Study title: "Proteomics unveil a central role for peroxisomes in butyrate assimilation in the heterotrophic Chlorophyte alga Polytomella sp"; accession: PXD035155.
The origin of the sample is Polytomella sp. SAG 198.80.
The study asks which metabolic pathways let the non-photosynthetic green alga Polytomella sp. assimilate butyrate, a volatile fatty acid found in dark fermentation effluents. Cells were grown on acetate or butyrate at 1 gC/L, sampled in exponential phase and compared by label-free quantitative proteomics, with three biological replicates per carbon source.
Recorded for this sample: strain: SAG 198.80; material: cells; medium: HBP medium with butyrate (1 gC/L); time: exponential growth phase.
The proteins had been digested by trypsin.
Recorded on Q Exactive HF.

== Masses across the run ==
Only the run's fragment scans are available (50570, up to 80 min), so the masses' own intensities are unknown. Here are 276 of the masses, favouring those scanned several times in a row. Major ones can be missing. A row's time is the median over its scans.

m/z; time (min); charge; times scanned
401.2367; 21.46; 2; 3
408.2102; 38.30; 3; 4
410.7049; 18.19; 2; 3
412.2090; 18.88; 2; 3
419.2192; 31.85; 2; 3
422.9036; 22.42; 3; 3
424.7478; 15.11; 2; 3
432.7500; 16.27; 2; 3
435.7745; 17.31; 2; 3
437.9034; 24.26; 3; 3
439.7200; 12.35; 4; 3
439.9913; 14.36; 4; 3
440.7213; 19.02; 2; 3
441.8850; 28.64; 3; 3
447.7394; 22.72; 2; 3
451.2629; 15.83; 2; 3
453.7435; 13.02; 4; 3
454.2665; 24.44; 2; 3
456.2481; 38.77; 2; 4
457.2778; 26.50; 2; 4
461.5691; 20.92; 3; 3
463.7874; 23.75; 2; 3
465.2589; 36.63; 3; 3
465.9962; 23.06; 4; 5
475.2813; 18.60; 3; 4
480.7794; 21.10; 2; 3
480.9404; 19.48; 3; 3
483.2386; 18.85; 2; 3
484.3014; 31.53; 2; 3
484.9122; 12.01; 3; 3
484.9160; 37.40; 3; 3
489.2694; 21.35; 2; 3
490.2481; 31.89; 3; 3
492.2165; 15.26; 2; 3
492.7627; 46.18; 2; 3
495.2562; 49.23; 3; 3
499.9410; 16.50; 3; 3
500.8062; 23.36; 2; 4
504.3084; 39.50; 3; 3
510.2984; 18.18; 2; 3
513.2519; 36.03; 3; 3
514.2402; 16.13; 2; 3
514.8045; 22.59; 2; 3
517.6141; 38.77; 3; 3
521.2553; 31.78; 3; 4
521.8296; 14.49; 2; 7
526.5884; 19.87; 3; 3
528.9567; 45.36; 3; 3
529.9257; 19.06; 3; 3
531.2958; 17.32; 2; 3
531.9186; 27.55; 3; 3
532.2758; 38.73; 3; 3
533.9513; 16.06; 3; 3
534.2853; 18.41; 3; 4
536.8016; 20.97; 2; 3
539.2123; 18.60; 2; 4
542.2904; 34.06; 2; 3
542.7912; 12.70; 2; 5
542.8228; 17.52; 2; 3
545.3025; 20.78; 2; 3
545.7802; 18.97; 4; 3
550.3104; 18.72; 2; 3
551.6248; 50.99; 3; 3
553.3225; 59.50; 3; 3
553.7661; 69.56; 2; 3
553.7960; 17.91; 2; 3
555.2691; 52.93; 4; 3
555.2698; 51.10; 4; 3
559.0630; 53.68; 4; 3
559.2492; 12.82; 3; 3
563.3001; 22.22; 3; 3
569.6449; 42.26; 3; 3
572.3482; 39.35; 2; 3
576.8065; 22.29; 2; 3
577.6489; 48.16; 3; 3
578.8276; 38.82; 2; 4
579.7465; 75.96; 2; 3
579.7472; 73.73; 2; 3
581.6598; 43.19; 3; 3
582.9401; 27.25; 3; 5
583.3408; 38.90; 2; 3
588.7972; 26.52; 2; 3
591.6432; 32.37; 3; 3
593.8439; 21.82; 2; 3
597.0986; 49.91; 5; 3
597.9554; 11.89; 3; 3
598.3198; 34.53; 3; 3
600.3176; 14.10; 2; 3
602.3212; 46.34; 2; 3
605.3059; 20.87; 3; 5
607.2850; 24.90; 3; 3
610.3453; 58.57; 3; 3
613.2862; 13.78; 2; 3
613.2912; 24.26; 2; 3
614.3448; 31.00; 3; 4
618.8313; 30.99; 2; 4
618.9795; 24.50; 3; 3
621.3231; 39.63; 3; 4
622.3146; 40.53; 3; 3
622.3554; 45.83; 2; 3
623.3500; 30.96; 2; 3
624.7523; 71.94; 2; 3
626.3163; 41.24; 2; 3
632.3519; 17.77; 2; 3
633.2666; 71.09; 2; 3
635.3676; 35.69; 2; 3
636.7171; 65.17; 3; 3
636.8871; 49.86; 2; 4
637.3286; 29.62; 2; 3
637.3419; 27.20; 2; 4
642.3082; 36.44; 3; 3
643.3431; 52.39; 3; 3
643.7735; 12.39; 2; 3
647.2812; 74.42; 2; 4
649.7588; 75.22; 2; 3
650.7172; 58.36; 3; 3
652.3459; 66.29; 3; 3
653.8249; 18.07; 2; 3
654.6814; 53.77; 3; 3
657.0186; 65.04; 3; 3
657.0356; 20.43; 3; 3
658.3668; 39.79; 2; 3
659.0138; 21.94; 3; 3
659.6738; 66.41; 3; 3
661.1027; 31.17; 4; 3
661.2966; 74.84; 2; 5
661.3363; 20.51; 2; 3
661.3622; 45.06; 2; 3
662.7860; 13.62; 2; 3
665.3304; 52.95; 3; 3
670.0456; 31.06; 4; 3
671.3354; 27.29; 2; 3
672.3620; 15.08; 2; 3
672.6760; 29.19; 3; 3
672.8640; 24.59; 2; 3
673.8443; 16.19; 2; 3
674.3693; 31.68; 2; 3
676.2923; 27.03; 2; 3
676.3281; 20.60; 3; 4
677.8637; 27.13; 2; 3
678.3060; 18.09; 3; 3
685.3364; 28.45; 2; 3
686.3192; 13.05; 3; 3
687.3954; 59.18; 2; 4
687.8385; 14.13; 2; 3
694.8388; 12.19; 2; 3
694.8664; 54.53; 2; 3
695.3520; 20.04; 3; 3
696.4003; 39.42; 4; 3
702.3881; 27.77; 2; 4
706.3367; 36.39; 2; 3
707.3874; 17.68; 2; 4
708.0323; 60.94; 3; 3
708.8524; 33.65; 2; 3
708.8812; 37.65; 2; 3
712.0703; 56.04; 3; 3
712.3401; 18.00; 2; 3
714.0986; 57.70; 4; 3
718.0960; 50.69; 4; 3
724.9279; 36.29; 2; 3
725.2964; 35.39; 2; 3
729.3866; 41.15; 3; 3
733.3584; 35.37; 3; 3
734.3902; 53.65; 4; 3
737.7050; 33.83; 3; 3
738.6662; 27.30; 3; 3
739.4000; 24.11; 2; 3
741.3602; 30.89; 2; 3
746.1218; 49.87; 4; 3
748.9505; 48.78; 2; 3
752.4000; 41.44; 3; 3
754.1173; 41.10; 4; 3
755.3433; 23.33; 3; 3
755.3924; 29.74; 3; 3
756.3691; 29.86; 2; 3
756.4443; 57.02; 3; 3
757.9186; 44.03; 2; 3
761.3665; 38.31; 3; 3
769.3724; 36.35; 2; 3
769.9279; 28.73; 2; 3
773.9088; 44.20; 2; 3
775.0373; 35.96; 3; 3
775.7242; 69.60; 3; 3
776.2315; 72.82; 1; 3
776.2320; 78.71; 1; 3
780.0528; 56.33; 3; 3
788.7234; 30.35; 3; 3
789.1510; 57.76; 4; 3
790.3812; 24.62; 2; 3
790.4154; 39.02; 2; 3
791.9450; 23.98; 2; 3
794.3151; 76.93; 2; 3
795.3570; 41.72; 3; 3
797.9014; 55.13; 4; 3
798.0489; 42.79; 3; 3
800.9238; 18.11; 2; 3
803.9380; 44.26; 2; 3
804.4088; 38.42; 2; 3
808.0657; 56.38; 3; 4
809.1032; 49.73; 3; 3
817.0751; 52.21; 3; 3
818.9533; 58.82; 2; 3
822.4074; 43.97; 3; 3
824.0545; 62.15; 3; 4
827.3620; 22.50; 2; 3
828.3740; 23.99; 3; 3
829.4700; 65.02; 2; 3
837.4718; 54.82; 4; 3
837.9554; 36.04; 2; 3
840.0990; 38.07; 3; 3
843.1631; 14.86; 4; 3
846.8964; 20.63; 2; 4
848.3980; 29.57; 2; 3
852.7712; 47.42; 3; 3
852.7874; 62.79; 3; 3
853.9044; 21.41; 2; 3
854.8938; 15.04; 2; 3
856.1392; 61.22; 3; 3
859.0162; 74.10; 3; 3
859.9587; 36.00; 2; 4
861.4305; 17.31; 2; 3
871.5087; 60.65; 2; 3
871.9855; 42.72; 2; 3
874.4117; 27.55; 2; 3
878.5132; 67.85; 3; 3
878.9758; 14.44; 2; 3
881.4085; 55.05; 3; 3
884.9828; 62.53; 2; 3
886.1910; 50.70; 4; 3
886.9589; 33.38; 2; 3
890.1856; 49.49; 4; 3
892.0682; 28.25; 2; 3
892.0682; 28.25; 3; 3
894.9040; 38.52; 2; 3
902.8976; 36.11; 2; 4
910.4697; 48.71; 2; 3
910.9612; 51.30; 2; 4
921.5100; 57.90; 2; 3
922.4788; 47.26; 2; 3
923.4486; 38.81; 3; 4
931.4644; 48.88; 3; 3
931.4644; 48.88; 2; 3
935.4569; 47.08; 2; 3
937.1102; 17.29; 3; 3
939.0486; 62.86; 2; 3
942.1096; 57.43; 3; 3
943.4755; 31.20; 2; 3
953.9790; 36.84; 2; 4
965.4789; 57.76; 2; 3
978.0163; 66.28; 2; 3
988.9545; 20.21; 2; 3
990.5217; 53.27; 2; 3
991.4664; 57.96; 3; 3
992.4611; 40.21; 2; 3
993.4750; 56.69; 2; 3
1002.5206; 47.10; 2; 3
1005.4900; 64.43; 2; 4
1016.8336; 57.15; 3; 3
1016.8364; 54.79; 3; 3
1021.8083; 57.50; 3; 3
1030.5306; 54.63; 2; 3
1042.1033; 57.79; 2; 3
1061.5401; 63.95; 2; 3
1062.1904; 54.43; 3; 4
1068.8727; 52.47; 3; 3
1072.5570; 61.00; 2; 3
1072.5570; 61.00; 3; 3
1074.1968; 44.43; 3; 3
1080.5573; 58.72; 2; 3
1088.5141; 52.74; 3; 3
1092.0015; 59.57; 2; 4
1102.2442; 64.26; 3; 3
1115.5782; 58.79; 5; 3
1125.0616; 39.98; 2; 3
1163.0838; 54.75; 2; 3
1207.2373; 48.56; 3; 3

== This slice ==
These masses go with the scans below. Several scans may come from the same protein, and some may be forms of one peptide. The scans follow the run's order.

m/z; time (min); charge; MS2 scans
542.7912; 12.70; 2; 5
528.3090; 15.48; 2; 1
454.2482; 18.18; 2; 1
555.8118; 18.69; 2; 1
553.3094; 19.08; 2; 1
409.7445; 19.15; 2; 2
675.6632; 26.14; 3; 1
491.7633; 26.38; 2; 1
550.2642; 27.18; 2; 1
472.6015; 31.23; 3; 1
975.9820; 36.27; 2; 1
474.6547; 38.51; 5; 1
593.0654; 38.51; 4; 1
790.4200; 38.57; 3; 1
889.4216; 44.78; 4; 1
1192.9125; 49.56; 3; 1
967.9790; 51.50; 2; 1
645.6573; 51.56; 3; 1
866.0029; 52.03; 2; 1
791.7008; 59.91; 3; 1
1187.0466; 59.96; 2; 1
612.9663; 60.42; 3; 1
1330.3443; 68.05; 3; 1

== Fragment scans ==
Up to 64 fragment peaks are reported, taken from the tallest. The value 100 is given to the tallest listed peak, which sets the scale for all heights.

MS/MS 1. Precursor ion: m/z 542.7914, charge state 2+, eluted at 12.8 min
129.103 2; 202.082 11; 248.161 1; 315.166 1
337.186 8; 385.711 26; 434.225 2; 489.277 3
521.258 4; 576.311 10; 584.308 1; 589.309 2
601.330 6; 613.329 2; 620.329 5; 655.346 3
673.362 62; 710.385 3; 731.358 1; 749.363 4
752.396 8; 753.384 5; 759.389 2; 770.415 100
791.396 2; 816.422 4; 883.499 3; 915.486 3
Fragment annotation: none
Peptide candidates: none found

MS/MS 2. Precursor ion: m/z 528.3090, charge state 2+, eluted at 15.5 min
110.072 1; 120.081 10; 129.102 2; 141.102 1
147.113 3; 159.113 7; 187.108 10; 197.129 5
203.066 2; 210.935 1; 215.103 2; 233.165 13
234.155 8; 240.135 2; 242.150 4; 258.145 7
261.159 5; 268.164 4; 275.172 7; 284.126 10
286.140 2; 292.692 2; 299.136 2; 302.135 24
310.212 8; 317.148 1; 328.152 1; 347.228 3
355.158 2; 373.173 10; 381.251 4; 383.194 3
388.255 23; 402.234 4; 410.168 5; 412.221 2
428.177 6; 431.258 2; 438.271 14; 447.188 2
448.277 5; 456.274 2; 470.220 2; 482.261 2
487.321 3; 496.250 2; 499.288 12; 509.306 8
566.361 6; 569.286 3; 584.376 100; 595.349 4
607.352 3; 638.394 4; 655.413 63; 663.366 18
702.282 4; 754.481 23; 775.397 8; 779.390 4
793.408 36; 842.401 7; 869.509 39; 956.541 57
Fragment annotation: 147.113 [y1], 275.172 [y2], 388.255 [y3], 487.321 [y4], 584.376 [y5], 292.692 [y5 2+], 655.413 [y6], 754.481 [y7], 869.509 [y8], 956.541 [y9], 187.108 [b2], 302.135 [b3], 129.102 [y1-H2O], 258.145 [y2-NH3], 284.126 [b3-H2O], 383.194 [b4-H2O], 159.113 [a2], 197.129 [internal PV], 203.066 [internal SD], 215.103 [internal DV], 242.150 [internal LQ], 268.164 [internal VAP], 286.140 [internal DVA], 310.212 [internal PVL], 373.173 [internal SDVA], 381.251 [internal APVL], 438.271 [internal PVLQ]
Peptide candidates:
#1 VSDVAPVLQK	almost certain

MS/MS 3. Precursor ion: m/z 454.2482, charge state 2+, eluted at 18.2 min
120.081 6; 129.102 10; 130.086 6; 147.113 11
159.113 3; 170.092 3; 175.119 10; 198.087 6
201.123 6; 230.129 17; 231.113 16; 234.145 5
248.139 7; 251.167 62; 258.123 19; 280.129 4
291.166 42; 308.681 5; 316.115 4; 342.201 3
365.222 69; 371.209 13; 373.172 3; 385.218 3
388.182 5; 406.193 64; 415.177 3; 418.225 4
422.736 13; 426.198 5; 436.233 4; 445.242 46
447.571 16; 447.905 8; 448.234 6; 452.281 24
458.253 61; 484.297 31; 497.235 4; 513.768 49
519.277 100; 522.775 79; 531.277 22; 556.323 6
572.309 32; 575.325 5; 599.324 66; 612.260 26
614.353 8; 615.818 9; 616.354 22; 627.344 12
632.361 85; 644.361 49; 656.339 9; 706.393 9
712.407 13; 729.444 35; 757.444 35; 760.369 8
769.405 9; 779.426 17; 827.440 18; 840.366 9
Fragment annotation: 147.113 [y1], 234.145 [y2], 291.166 [y3], 406.193 [y4], 519.277 [y5], 632.361 [y6], 779.426 [y7], 129.102 [y1-H2O], 130.086 [y1-NH3], 388.182 [y4-H2O], 614.353 [y6-H2O], 258.123 [b2-H2O], 371.209 [b3-H2O], 484.297 [b4-H2O], 599.324 [b5-H2O], 656.339 [b6-H2O], 248.139 [a2], 445.242 [parent-H2O 2+], 342.201 [internal IID], 373.172 [internal IDGS], 120.081 [immonium F]
Peptide candidates:
#1 QFIIDGSK	almost certain

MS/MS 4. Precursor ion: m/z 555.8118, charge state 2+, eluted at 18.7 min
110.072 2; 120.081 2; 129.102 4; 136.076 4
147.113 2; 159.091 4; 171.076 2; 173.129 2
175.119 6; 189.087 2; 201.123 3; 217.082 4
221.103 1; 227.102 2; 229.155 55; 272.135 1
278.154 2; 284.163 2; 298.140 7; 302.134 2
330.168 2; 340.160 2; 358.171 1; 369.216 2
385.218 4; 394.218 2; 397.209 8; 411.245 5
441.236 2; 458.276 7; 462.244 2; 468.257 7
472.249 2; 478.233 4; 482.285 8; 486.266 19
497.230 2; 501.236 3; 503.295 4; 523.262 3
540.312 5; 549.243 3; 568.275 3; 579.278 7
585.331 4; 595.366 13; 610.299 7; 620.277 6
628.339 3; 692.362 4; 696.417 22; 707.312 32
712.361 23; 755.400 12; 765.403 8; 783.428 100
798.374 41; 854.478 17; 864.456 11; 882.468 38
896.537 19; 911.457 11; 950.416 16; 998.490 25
Fragment annotation: 229.155 [y2], 486.266 [b6], 712.361 [b8], 882.468 [b10], 468.257 [b6-H2O], 765.403 [b9-H2O], 864.456 [b10-H2O], 854.478 [a10], 298.140 [internal APE], 397.209 [internal PEAV]
Peptide candidates:
#1 KSAAGAPEAVPL	more likely than not
Probable second peptide in the scan: ISISTSGGSFR (2+, m/z 556.29): 175.119 [y1], 201.123 [b2], 523.262 [y5], 610.299 [y6], 798.374 [y8], 911.457 [y9], 998.490 [y10]

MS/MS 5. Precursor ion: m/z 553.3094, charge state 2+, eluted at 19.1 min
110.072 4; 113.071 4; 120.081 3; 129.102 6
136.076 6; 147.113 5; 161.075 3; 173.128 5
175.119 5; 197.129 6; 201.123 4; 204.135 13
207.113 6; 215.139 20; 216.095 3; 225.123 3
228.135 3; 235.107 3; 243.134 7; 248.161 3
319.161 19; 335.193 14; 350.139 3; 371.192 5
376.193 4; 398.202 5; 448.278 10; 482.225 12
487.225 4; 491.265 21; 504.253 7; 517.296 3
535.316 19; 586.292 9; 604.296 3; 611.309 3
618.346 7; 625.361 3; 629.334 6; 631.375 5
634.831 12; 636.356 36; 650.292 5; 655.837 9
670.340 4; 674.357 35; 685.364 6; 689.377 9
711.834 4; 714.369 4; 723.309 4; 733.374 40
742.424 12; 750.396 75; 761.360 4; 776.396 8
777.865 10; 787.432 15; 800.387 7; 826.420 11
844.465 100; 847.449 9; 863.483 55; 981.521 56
Fragment annotation: 147.113 [y1], 248.161 [y2], 335.193 [y3], 448.278 [y4], 636.356 [y6], 750.396 [y7], 863.483 [y8], 243.134 [b2], 129.102 [y1-H2O], 517.296 [y5-H2O], 618.346 [y6-H2O], 733.374 [y7-NH3], 225.123 [b2-H2O], 215.139 [a2]
Peptide candidates:
#1 ELLNTSLSTK	almost certain

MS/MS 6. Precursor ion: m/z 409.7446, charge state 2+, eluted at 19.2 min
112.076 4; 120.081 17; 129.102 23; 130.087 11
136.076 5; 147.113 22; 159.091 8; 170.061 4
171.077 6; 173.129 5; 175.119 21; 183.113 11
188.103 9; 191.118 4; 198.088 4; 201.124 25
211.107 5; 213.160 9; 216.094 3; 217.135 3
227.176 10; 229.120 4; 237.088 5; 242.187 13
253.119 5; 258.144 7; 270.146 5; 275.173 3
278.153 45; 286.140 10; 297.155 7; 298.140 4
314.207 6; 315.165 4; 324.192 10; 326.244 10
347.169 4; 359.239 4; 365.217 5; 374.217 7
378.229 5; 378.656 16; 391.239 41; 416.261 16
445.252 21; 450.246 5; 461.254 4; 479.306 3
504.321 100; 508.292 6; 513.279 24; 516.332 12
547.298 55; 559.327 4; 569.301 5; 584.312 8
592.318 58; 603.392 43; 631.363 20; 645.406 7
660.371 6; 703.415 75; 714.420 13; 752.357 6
Fragment annotation: 147.113 [y1], 278.153 [y2], 391.239 [y3], 504.321 [y4], 603.392 [y5], 216.094 [b2], 315.165 [b3], 129.102 [y1-H2O], 130.087 [y1-NH3], 374.217 [y3-NH3], 198.088 [b2-H2O], 297.155 [b3-H2O], 298.140 [b3-NH3], 188.103 [a2], 314.207 [internal TVL], 326.244 [internal VLL]
Peptide candidates:
#1 NTVLLMK	highly likely

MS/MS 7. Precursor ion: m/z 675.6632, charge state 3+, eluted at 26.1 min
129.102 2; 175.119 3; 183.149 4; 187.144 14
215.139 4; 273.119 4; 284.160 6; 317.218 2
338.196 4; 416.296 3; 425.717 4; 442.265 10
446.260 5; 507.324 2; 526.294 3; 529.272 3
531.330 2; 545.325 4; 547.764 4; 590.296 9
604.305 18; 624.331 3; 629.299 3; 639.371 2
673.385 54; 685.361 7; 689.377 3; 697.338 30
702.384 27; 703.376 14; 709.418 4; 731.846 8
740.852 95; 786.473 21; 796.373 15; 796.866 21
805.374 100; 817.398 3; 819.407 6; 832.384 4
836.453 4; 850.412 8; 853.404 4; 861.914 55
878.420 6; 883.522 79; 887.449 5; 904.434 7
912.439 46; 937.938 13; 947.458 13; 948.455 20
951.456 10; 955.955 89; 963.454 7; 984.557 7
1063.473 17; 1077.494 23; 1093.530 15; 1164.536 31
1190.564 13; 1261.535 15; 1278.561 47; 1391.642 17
Fragment annotation: 175.119 [y1], 416.296 [y3], 531.330 [y4], 819.407 [y6], 948.455 [y7], 1063.473 [y8], 1164.536 [y9], 1278.561 [y10], 1391.642 [y11], 731.846 [y12 2+], 832.384 [y14 2+], 215.139 [b2], 1077.494 [b10], 1261.535 [y10-NH3], 187.144 [a2]
Peptide candidates:
#1 TIFSNALNTDEC[Carbamidomethyl]QDLKR	almost certain
Probable second peptide in the scan: KSVQM[Oxidation]IM[Oxidation]TSTPIGAVEGLK (3+, m/z 674.69): 317.218 [y3], 446.260 [y4], 545.325 [y5], 590.296 [b5], 673.385 [y7], 703.376 [b6], 786.473 [y8], 850.412 [b7], 883.522 [y9], 951.456 [b8]

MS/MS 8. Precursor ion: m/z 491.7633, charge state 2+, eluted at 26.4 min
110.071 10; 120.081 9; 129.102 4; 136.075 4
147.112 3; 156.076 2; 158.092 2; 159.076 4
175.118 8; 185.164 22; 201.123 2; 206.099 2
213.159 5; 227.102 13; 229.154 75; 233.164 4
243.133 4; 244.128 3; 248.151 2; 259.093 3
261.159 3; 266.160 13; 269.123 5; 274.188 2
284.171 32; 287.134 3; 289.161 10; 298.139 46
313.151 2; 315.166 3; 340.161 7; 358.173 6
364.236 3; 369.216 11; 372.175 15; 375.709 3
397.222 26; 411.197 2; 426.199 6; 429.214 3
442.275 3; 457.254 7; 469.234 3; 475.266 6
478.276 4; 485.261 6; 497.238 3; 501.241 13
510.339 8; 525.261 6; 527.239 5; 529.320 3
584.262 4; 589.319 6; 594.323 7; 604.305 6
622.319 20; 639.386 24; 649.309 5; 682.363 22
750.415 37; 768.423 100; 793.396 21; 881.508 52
Fragment annotation: 229.154 [y2], 159.076 [b2], 287.134 [b4], 358.173 [b5], 584.262 [b7], 269.123 [b4-H2O], 340.161 [b5-H2O]
Peptide candidates:
#1 SAAGAPEAVPL	more likely than not

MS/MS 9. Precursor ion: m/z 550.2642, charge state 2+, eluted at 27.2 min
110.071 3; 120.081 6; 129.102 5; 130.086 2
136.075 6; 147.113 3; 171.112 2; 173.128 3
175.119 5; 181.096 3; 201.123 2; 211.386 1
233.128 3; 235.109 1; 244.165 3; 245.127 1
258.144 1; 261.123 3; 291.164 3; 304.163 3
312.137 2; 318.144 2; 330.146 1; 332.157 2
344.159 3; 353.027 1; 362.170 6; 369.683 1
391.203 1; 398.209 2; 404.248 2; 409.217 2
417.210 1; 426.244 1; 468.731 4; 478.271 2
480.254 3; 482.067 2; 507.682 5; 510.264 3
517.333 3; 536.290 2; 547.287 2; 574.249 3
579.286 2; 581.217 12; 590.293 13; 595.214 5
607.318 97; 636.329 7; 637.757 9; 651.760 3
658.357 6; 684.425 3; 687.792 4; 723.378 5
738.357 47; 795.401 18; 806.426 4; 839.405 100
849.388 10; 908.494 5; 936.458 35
Fragment annotation: 175.119 [y1], 510.264 [y4], 607.318 [y5], 304.163 [y5 2+], 738.357 [y6], 369.683 [y6 2+], 839.405 [y7], 936.458 [y8], 468.731 [y8 2+], 261.123 [b2], 362.170 [b3], 590.293 [y5-NH3], 344.159 [b3-H2O], 233.128 [a2], 235.109 [internal FS], 245.127 [internal PF], 312.137 [internal PTM-H2O], 330.146 [internal PTM], 332.157 [internal PFS], 120.081 [immonium F], 136.075 [immonium Y]
Peptide candidates:
#1 YPTMPFSTR	almost certain

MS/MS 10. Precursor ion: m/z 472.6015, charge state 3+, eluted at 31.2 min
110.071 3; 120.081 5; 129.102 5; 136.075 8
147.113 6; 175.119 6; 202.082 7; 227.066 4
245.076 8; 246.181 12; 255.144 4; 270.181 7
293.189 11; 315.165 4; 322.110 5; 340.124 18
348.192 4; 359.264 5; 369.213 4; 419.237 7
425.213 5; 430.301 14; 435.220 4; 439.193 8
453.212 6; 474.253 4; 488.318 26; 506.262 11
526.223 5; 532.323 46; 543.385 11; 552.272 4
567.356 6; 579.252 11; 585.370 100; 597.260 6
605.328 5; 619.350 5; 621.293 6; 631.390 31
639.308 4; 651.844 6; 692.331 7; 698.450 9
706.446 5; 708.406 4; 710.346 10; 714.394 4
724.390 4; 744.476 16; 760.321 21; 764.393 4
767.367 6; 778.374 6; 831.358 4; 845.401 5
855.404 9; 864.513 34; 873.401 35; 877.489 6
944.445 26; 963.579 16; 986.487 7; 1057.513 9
Fragment annotation: 147.113 [y1], 246.181 [y2], 359.264 [y3], 430.301 [y4], 543.385 [y5], 706.446 [y6], 864.513 [y8], 963.579 [y9], 651.844 [y12 2+], 453.212 [b4], 552.272 [b5], 639.308 [b6], 710.346 [b7], 873.401 [b8], 986.487 [b9], 1057.513 [b10], 129.102 [y1-H2O], 621.293 [b6-H2O], 692.331 [b7-H2O], 855.404 [b8-H2O], 425.213 [a4], 322.110 [internal SDH-H2O], 340.124 [internal SDH], 348.192 [internal AYL], 435.220 [internal SAYL], 439.193 [internal SDHV], 110.071 [immonium H], 136.075 [immonium Y]
Peptide candidates:
#1 ISDHVSAYLAIVK	almost certain

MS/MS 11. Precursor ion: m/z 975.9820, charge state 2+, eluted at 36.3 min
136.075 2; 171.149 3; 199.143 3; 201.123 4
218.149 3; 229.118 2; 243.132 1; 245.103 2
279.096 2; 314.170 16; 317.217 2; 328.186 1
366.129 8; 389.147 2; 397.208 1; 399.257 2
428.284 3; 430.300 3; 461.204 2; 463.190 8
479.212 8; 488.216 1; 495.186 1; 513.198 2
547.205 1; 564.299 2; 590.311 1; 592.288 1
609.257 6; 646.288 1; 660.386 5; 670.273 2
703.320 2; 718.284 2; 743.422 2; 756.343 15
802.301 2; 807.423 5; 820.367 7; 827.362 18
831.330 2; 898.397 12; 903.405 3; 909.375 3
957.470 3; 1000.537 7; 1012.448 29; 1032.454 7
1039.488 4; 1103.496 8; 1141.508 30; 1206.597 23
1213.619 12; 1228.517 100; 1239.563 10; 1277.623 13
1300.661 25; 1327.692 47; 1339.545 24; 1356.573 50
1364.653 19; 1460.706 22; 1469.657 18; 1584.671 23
Fragment annotation: 218.149 [y2], 317.217 [y3], 430.300 [y4], 660.386 [y6], 807.423 [y7], 1206.597 [y11], 1277.623 [y12], 1364.653 [y13], 199.143 [b2], 314.170 [b3], 201.123 [y2-NH3], 743.422 [y7-CH4SO], 1300.661 [y13-CH4SO], 1460.706 [y14-CH4SO], 171.149 [a2]
Peptide candidates:
#1 VVDLC[Carbamidomethyl]SAGDNLM[Oxidation]TELVAK	almost certain

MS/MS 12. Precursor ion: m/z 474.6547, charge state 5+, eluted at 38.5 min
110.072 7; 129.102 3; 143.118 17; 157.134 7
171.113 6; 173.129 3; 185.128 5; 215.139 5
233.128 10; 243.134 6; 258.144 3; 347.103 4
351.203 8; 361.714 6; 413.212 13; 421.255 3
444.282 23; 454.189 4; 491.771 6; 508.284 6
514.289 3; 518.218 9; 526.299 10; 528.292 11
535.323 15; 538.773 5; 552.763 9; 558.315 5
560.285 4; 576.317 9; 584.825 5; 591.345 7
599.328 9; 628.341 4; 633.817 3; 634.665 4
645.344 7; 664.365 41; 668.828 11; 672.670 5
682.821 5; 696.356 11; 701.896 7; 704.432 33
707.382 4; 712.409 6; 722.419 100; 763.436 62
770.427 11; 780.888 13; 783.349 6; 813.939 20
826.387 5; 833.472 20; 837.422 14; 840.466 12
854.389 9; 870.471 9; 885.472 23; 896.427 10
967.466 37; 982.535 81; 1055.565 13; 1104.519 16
Fragment annotation: 413.212 [y3], 526.299 [y4], 722.419 [y6], 361.714 [y6 2+], 982.535 [y8], 491.771 [y8 2+], 701.896 [y12 2+], 770.427 [y13 2+], 813.939 [y14 2+], 171.113 [b2], 967.466 [b9], 129.102 [y1-H2O], 258.144 [y2-H2O], 508.284 [y4-H2O], 560.285 [b11-H2O 2+], 143.118 [a2], 157.134 [internal IA-CO], 185.128 [internal IA], 347.103 [internal ADC[Carbamidomethyl]], 421.255 [internal HGLL], 576.317 [internal PVLHE], 110.072 [immonium H]
Peptide candidates:
#1 LGIADC[Carbamidomethyl]LSHGLLHPYPVLHEK	almost certain

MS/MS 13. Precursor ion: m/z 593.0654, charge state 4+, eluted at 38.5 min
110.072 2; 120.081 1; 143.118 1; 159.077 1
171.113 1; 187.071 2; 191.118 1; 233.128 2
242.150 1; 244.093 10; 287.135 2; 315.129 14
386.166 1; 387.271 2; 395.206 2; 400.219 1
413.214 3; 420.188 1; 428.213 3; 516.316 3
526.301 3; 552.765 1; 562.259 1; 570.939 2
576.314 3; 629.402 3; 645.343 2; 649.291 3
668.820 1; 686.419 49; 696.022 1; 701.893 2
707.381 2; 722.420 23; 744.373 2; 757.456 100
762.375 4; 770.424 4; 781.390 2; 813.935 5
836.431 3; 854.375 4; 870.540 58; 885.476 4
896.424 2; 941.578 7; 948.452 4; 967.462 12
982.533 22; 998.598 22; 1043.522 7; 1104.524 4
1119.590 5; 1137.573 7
The same neutral mass as scan 12, in a different charge state and at about the same time. Shared peaks include scan 12's b9, y3, y4, y6, y8, y12 2+, y13 2+ and y14 2+.
Fragment annotation: 413.214 [y3], 526.301 [y4], 722.420 [y6], 885.476 [y7], 982.533 [y8], 1119.590 [y9], 701.893 [y12 2+], 770.424 [y13 2+], 813.935 [y14 2+], 1043.522 [y18 2+], 696.022 [y18 3+], 171.113 [b2], 967.462 [b9], 1137.573 [b11], 395.206 [y3-H2O], 143.118 [a2], 242.150 [internal GIA], 576.314 [internal PVLHE], 707.381 [internal PYPVLH], 110.072 [immonium H]
Peptide candidates:
#1 LGIADC[Carbamidomethyl]LSHGLLHPYPVLHEK	almost certain

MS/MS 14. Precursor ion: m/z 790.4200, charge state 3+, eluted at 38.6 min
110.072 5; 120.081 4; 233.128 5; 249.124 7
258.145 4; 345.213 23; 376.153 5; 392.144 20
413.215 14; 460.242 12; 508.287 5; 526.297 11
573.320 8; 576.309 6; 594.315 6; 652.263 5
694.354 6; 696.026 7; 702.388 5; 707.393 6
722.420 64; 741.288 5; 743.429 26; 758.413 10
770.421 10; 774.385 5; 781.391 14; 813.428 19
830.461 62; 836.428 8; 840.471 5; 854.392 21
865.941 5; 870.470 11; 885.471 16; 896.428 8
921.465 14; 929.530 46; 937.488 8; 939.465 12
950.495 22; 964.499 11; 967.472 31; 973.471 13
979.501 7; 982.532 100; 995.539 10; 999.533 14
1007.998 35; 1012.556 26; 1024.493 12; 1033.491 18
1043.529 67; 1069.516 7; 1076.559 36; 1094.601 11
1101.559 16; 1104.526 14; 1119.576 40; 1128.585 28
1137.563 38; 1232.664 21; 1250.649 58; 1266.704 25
The same neutral mass as scan 12, in a different charge state and at about the same time. The peaks in common include scan 12's b9, y3, y4, y6, y8 and y13 2+.
Fragment annotation: 413.215 [y3], 526.297 [y4], 722.420 [y6], 885.471 [y7], 982.532 [y8], 1119.576 [y9], 1232.664 [y10], 770.421 [y13 2+], 870.470 [y15 2+], 950.495 [y16 2+], 1007.998 [y17 2+], 1043.529 [y18 2+], 1128.585 [y20 2+], 967.472 [b9], 1024.493 [b10], 1137.563 [b11], 1250.649 [b12], 694.354 [b13 2+], 258.145 [y2-H2O], 508.287 [y4-H2O], 939.465 [a9], 576.309 [internal PVLHE], 110.072 [immonium H]
Peptide candidates:
#1 LGIADC[Carbamidomethyl]LSHGLLHPYPVLHEK	almost certain

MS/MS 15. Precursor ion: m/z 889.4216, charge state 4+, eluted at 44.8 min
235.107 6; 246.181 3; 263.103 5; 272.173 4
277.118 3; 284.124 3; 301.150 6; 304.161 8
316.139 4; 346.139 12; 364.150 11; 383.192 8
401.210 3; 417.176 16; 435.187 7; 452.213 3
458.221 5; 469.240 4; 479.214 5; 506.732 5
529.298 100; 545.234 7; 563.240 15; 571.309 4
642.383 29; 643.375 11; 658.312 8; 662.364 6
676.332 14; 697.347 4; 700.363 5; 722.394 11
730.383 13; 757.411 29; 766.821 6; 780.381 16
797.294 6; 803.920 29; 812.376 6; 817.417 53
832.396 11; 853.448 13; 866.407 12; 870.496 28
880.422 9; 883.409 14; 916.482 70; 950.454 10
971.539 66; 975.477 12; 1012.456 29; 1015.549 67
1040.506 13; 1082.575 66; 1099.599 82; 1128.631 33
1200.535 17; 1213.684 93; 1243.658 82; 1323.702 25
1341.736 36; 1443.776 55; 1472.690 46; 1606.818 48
Fragment annotation: 272.173 [y2], 730.383 [y7], 817.417 [y8], 916.482 [y9], 1015.549 [y10], 1128.631 [y11], 1243.658 [y12], 1443.776 [y14], 722.394 [y14 2+], 1606.818 [y15], 803.920 [y15 2+], 853.448 [y16 2+], 975.477 [y18 2+], 1200.535 [b11], 469.240 [internal PDQK], 479.214 [internal EVYS], 697.347 [internal PDQKVE]
Peptide candidates:
#1 TSPDQKVEDAEFEEDEVYSIDIVVSSGEGKPR	highly likely

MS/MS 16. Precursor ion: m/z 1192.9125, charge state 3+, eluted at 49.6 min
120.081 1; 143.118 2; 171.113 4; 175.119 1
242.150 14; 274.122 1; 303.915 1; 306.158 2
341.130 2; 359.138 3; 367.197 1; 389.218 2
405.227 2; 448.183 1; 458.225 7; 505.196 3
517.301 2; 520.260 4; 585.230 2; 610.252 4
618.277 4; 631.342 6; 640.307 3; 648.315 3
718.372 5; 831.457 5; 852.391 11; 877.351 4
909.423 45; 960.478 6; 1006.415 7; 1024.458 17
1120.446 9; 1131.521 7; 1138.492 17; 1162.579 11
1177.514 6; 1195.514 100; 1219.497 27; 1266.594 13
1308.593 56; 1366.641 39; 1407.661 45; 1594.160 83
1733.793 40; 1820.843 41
Fragment annotation: 517.301 [y5], 631.342 [y6], 718.372 [y7], 831.457 [y8], 1733.793 [y16], 1820.843 [y17], 171.113 [b2], 242.150 [b3], 389.218 [b4], 143.118 [a2], 120.081 [immonium F]
Peptide candidates:
#1 GIAFPTC[Carbamidomethyl]VSINGVVGHFSPTEEDTTELSNGDVVK	highly likely

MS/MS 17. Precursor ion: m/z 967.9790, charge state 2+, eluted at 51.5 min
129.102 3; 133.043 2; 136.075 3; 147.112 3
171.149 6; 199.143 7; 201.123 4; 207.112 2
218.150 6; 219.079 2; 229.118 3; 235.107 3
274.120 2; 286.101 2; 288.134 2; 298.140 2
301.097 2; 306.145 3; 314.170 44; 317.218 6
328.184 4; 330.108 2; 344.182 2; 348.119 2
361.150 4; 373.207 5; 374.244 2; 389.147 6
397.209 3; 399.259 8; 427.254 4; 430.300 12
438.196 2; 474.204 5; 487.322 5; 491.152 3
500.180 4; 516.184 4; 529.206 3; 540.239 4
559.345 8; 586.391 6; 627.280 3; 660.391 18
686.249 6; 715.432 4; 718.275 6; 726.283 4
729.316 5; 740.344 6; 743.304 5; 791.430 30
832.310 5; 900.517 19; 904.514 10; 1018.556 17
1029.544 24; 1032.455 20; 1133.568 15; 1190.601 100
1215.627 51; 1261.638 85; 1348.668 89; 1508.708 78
Compared with scan 11, this peptide measures about 16.01 Da lighter. Recurring here: that scan's b2, b3, y2, y3, y4 and y6. Moved by the same mass: scan 11's y7 to 791.430, y11 to 1190.601, y12 to 1261.638, y13 to 1348.668.
Fragment annotation: 147.112 [y1], 218.150 [y2], 317.218 [y3], 430.300 [y4], 559.345 [y5], 660.391 [y6], 791.430 [y7], 904.514 [y8], 1018.556 [y9], 1190.601 [y11], 1261.638 [y12], 1348.668 [y13], 1508.708 [y14], 199.143 [b2], 314.170 [b3], 427.254 [b4], 129.102 [y1-H2O], 201.123 [y2-NH3], 171.149 [a2], 399.259 [a4], 229.118 [internal DL], 274.120 [internal LC[Carbamidomethyl]], 328.184 [internal VDL], 344.182 [internal TEL], 361.150 [internal LC[Carbamidomethyl]S], 389.147 [internal DLC[Carbamidomethyl]], 474.204 [internal DNLM], 133.043 [immonium C(cam)]
Peptide candidates:
#1 VVDLC[Carbamidomethyl]SAGDNLMTELVAK	almost certain

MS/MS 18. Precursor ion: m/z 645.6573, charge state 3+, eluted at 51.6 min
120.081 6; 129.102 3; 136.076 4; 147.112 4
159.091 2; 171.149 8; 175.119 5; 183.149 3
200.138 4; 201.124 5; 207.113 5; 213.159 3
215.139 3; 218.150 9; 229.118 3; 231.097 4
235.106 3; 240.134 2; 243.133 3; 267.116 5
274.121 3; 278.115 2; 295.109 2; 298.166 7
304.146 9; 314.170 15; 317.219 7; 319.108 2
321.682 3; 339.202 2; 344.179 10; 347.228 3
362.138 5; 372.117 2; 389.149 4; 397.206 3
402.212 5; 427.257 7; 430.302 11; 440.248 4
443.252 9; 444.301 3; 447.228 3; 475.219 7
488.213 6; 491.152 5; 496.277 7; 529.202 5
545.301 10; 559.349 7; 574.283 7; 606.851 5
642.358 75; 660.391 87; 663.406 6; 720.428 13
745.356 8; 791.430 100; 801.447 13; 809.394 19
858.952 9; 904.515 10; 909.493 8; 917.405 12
The same neutral mass as scan 17, in a different charge state and at about the same time. Shared peaks include scan 17's y1, y2, y3, y4, y5, y6, y7 and y8.
Fragment annotation: 147.112 [y1], 218.150 [y2], 317.219 [y3], 430.302 [y4], 559.349 [y5], 660.391 [y6], 791.430 [y7], 904.515 [y8], 314.170 [b3], 427.257 [b4], 745.356 [b7], 917.405 [b9], 129.102 [y1-H2O], 200.138 [y2-H2O], 201.124 [y2-NH3], 171.149 [a2], 213.159 [internal LV], 215.139 [internal EL-CO], 229.118 [internal DL], 231.097 [internal TE], 243.133 [internal EL], 274.121 [internal LC[Carbamidomethyl]], 319.108 [internal C[Carbamidomethyl]SA], 344.179 [internal TEL], 362.138 [internal MTE], 389.149 [internal DLC[Carbamidomethyl]], 443.252 [internal TELV], 475.219 [internal LMTE], 488.213 [internal VDLC[Carbamidomethyl]]
Peptide candidates:
#1 VVDLC[Carbamidomethyl]SAGDNLMTELVAK	almost certain

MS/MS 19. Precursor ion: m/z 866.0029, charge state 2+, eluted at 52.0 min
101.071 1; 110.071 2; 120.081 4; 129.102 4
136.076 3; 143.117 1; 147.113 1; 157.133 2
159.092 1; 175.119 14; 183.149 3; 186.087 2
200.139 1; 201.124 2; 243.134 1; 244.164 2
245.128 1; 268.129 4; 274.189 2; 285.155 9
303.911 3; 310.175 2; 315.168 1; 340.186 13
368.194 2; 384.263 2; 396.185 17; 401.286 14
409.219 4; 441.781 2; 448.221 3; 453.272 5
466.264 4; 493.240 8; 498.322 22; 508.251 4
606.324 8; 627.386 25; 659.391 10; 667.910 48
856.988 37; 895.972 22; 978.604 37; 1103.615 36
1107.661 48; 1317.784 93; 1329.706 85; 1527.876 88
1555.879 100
Fragment annotation: none
Peptide candidates: none found

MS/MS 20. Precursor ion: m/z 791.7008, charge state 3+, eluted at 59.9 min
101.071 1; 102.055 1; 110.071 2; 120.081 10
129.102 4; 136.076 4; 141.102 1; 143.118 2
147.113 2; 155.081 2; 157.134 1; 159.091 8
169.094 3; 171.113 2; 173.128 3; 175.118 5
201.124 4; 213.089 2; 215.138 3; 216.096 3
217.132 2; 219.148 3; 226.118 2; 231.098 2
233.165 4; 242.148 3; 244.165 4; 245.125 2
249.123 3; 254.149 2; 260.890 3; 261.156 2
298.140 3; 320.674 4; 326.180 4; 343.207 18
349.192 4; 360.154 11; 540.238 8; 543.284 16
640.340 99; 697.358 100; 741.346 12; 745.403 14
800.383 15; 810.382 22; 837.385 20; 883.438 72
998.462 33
Fragment annotation: 175.118 [y1], 343.207 [y3], 543.284 [y5], 640.340 [y6], 320.674 [y6 2+], 697.358 [y7], 883.438 [y8], 998.462 [y9], 261.156 [b2], 326.180 [y3-NH3], 810.382 [b7-H2O], 233.165 [a2], 143.118 [internal LG-CO], 155.081 [internal GP], 171.113 [internal LG], 217.132 [internal PF-CO], 226.118 [internal GPA], 245.125 [internal PF], 249.123 [internal TF], 298.140 [internal PAE], 360.154 [internal PFD], 102.055 [immonium E], 120.081 [immonium F], 159.091 [immonium W]
Peptide candidates:
#1 FLGTFDFSSEPFDWGPAEPAR	highly likely

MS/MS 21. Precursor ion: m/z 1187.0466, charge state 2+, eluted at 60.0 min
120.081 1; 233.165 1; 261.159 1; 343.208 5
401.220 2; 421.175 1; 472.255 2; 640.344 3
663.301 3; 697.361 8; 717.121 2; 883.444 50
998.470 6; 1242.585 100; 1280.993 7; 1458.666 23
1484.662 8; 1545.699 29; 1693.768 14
The same neutral mass as scan 20, at another charge and at about the same time. The peaks in common include scan 20's b2, y3, y6, y7, y8 and y9.
Fragment annotation: 343.208 [y3], 472.255 [y4], 640.344 [y6], 697.361 [y7], 883.444 [y8], 998.470 [y9], 1242.585 [y11], 1458.666 [y13], 1545.699 [y14], 261.159 [b2], 401.220 [b4-H2O], 663.301 [b6-H2O], 233.165 [a2], 421.175 [internal GTFD], 120.081 [immonium F]
Peptide candidates:
#1 FLGTFDFSSEPFDWGPAEPAR	almost certain

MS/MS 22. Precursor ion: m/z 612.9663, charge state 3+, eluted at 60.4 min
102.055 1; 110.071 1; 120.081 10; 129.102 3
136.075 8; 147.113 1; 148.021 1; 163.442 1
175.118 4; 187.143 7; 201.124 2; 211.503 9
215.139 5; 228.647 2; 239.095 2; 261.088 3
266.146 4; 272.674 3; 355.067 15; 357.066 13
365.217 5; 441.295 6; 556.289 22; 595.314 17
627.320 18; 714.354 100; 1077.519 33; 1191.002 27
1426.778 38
Fragment annotation: 175.118 [y1], 556.289 [y4], 627.320 [y5], 714.354 [y6], 1077.519 [y9], 215.139 [b2], 187.143 [a2], 201.124 [internal LS], 261.088 [internal ME], 102.055 [immonium E], 120.081 [immonium F], 136.075 [immonium Y]
Peptide candidates:
#1 TLVDMEASYLSASFFR	highly likely

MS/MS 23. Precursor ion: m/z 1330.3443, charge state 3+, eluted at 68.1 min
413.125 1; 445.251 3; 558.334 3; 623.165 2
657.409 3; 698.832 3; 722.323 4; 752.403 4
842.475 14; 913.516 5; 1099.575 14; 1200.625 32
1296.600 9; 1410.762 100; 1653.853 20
Fragment annotation: 445.251 [y4], 558.334 [y5], 657.409 [y6], 842.475 [y8], 913.516 [y9], 1099.575 [y11], 1200.625 [y12], 1410.762 [y14], 1653.853 [y17], 722.323 [b6], 1296.600 [b12]
Peptide candidates:
#1 IDLGC[Carbamidomethyl]YIDGFAAVVANTVVVQEGDAPITGEAANVIQAAR at M+1	highly likely

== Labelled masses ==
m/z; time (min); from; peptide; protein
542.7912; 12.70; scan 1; unknown; -
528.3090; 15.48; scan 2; VSDVAPVLQK; Peptidase M24 domain-containing protein (A0A7S0V915)
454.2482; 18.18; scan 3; QFIIDGSK; Peptidase M24 domain-containing protein (A0A7S0V915)
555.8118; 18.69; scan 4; KSAAGAPEAVPL (uncertain); Peptidase M24 domain-containing protein (A0A7S0V915), if the peptide is right
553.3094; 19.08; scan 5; ELLNTSLSTK; Peptidase M24 domain-containing protein (A0A7S0V915)
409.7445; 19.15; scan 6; NTVLLMK; Peptidase M24 domain-containing protein (A0A7S0V915)
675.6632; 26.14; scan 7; TIFSNALNTDEC[Carbamidomethyl]QDLKR; Uncharacterized protein (A0A7S0VAJ5)
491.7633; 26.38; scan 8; SAAGAPEAVPL (uncertain); Peptidase M24 domain-containing protein (A0A7S0V915), if the peptide is right
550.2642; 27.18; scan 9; YPTMPFSTR; Peptidase M24 domain-containing protein (A0A7S0V915)
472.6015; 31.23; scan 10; ISDHVSAYLAIVK; Uncharacterized protein (A0A7S0VAJ5)
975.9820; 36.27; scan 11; VVDLC[Carbamidomethyl]SAGDNLM[Oxidation]TELVAK; Peptidase M24 domain-containing protein (A0A7S0V915)
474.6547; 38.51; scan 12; LGIADC[Carbamidomethyl]LSHGLLHPYPVLHEK; Peptidase M24 domain-containing protein (A0A7S0V915)
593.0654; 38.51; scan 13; LGIADC[Carbamidomethyl]LSHGLLHPYPVLHEK; Peptidase M24 domain-containing protein (A0A7S0V915)
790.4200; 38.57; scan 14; LGIADC[Carbamidomethyl]LSHGLLHPYPVLHEK; Peptidase M24 domain-containing protein (A0A7S0V915)
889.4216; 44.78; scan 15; TSPDQKVEDAEFEEDEVYSIDIVVSSGEGKPR; Peptidase M24 domain-containing protein (A0A7S0V915)
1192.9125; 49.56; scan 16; GIAFPTC[Carbamidomethyl]VSINGVVGHFSPTEEDTTELSNGDVVK; Peptidase M24 domain-containing protein (A0A7S0V915)
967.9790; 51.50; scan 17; VVDLC[Carbamidomethyl]SAGDNLMTELVAK; Peptidase M24 domain-containing protein (A0A7S0V915)
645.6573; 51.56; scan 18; VVDLC[Carbamidomethyl]SAGDNLMTELVAK; Peptidase M24 domain-containing protein (A0A7S0V915)
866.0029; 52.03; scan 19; unknown; -
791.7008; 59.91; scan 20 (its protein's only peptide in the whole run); FLGTFDFSSEPFDWGPAEPAR; Isoamylase-type starch debranching enzyme (A6XGT0) (rests on one peptide)
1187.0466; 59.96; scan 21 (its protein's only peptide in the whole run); FLGTFDFSSEPFDWGPAEPAR; Isoamylase-type starch debranching enzyme (A6XGT0) (rests on one peptide)
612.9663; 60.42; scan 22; TLVDMEASYLSASFFR; Uncharacterized protein (A0A7S0VAJ5)
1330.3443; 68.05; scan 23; IDLGC[Carbamidomethyl]YIDGFAAVVANTVVVQEGDAPITGEAANVIQAAR at M+1; Peptidase M24 domain-containing protein (A0A7S0V915)

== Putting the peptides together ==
- Scans 2, 3, 5, 6, 9, 11, 12, 13, 14, 15, 16, 17, 18 and 23: 10 peptides of Peptidase M24 domain-containing protein (PPAR00522_LOCUS16240, A0A7S0V915, Polytomella parva). These scans cover residues 48-65, 75-147, 163-172, 192-199, 205-236, 272-280, 298-318, 327-333 and 360-369 of its 388 residues. Scans 4 and 8 may belong here too.
- Scans 7, 10 and 22: 3 peptides of Uncharacterized protein (PPAR00522_LOCUS17192, A0A7S0VAJ5, Polytomella parva). These scans cover residues 435-451, 480-495 and 540-552 of its 631 residues.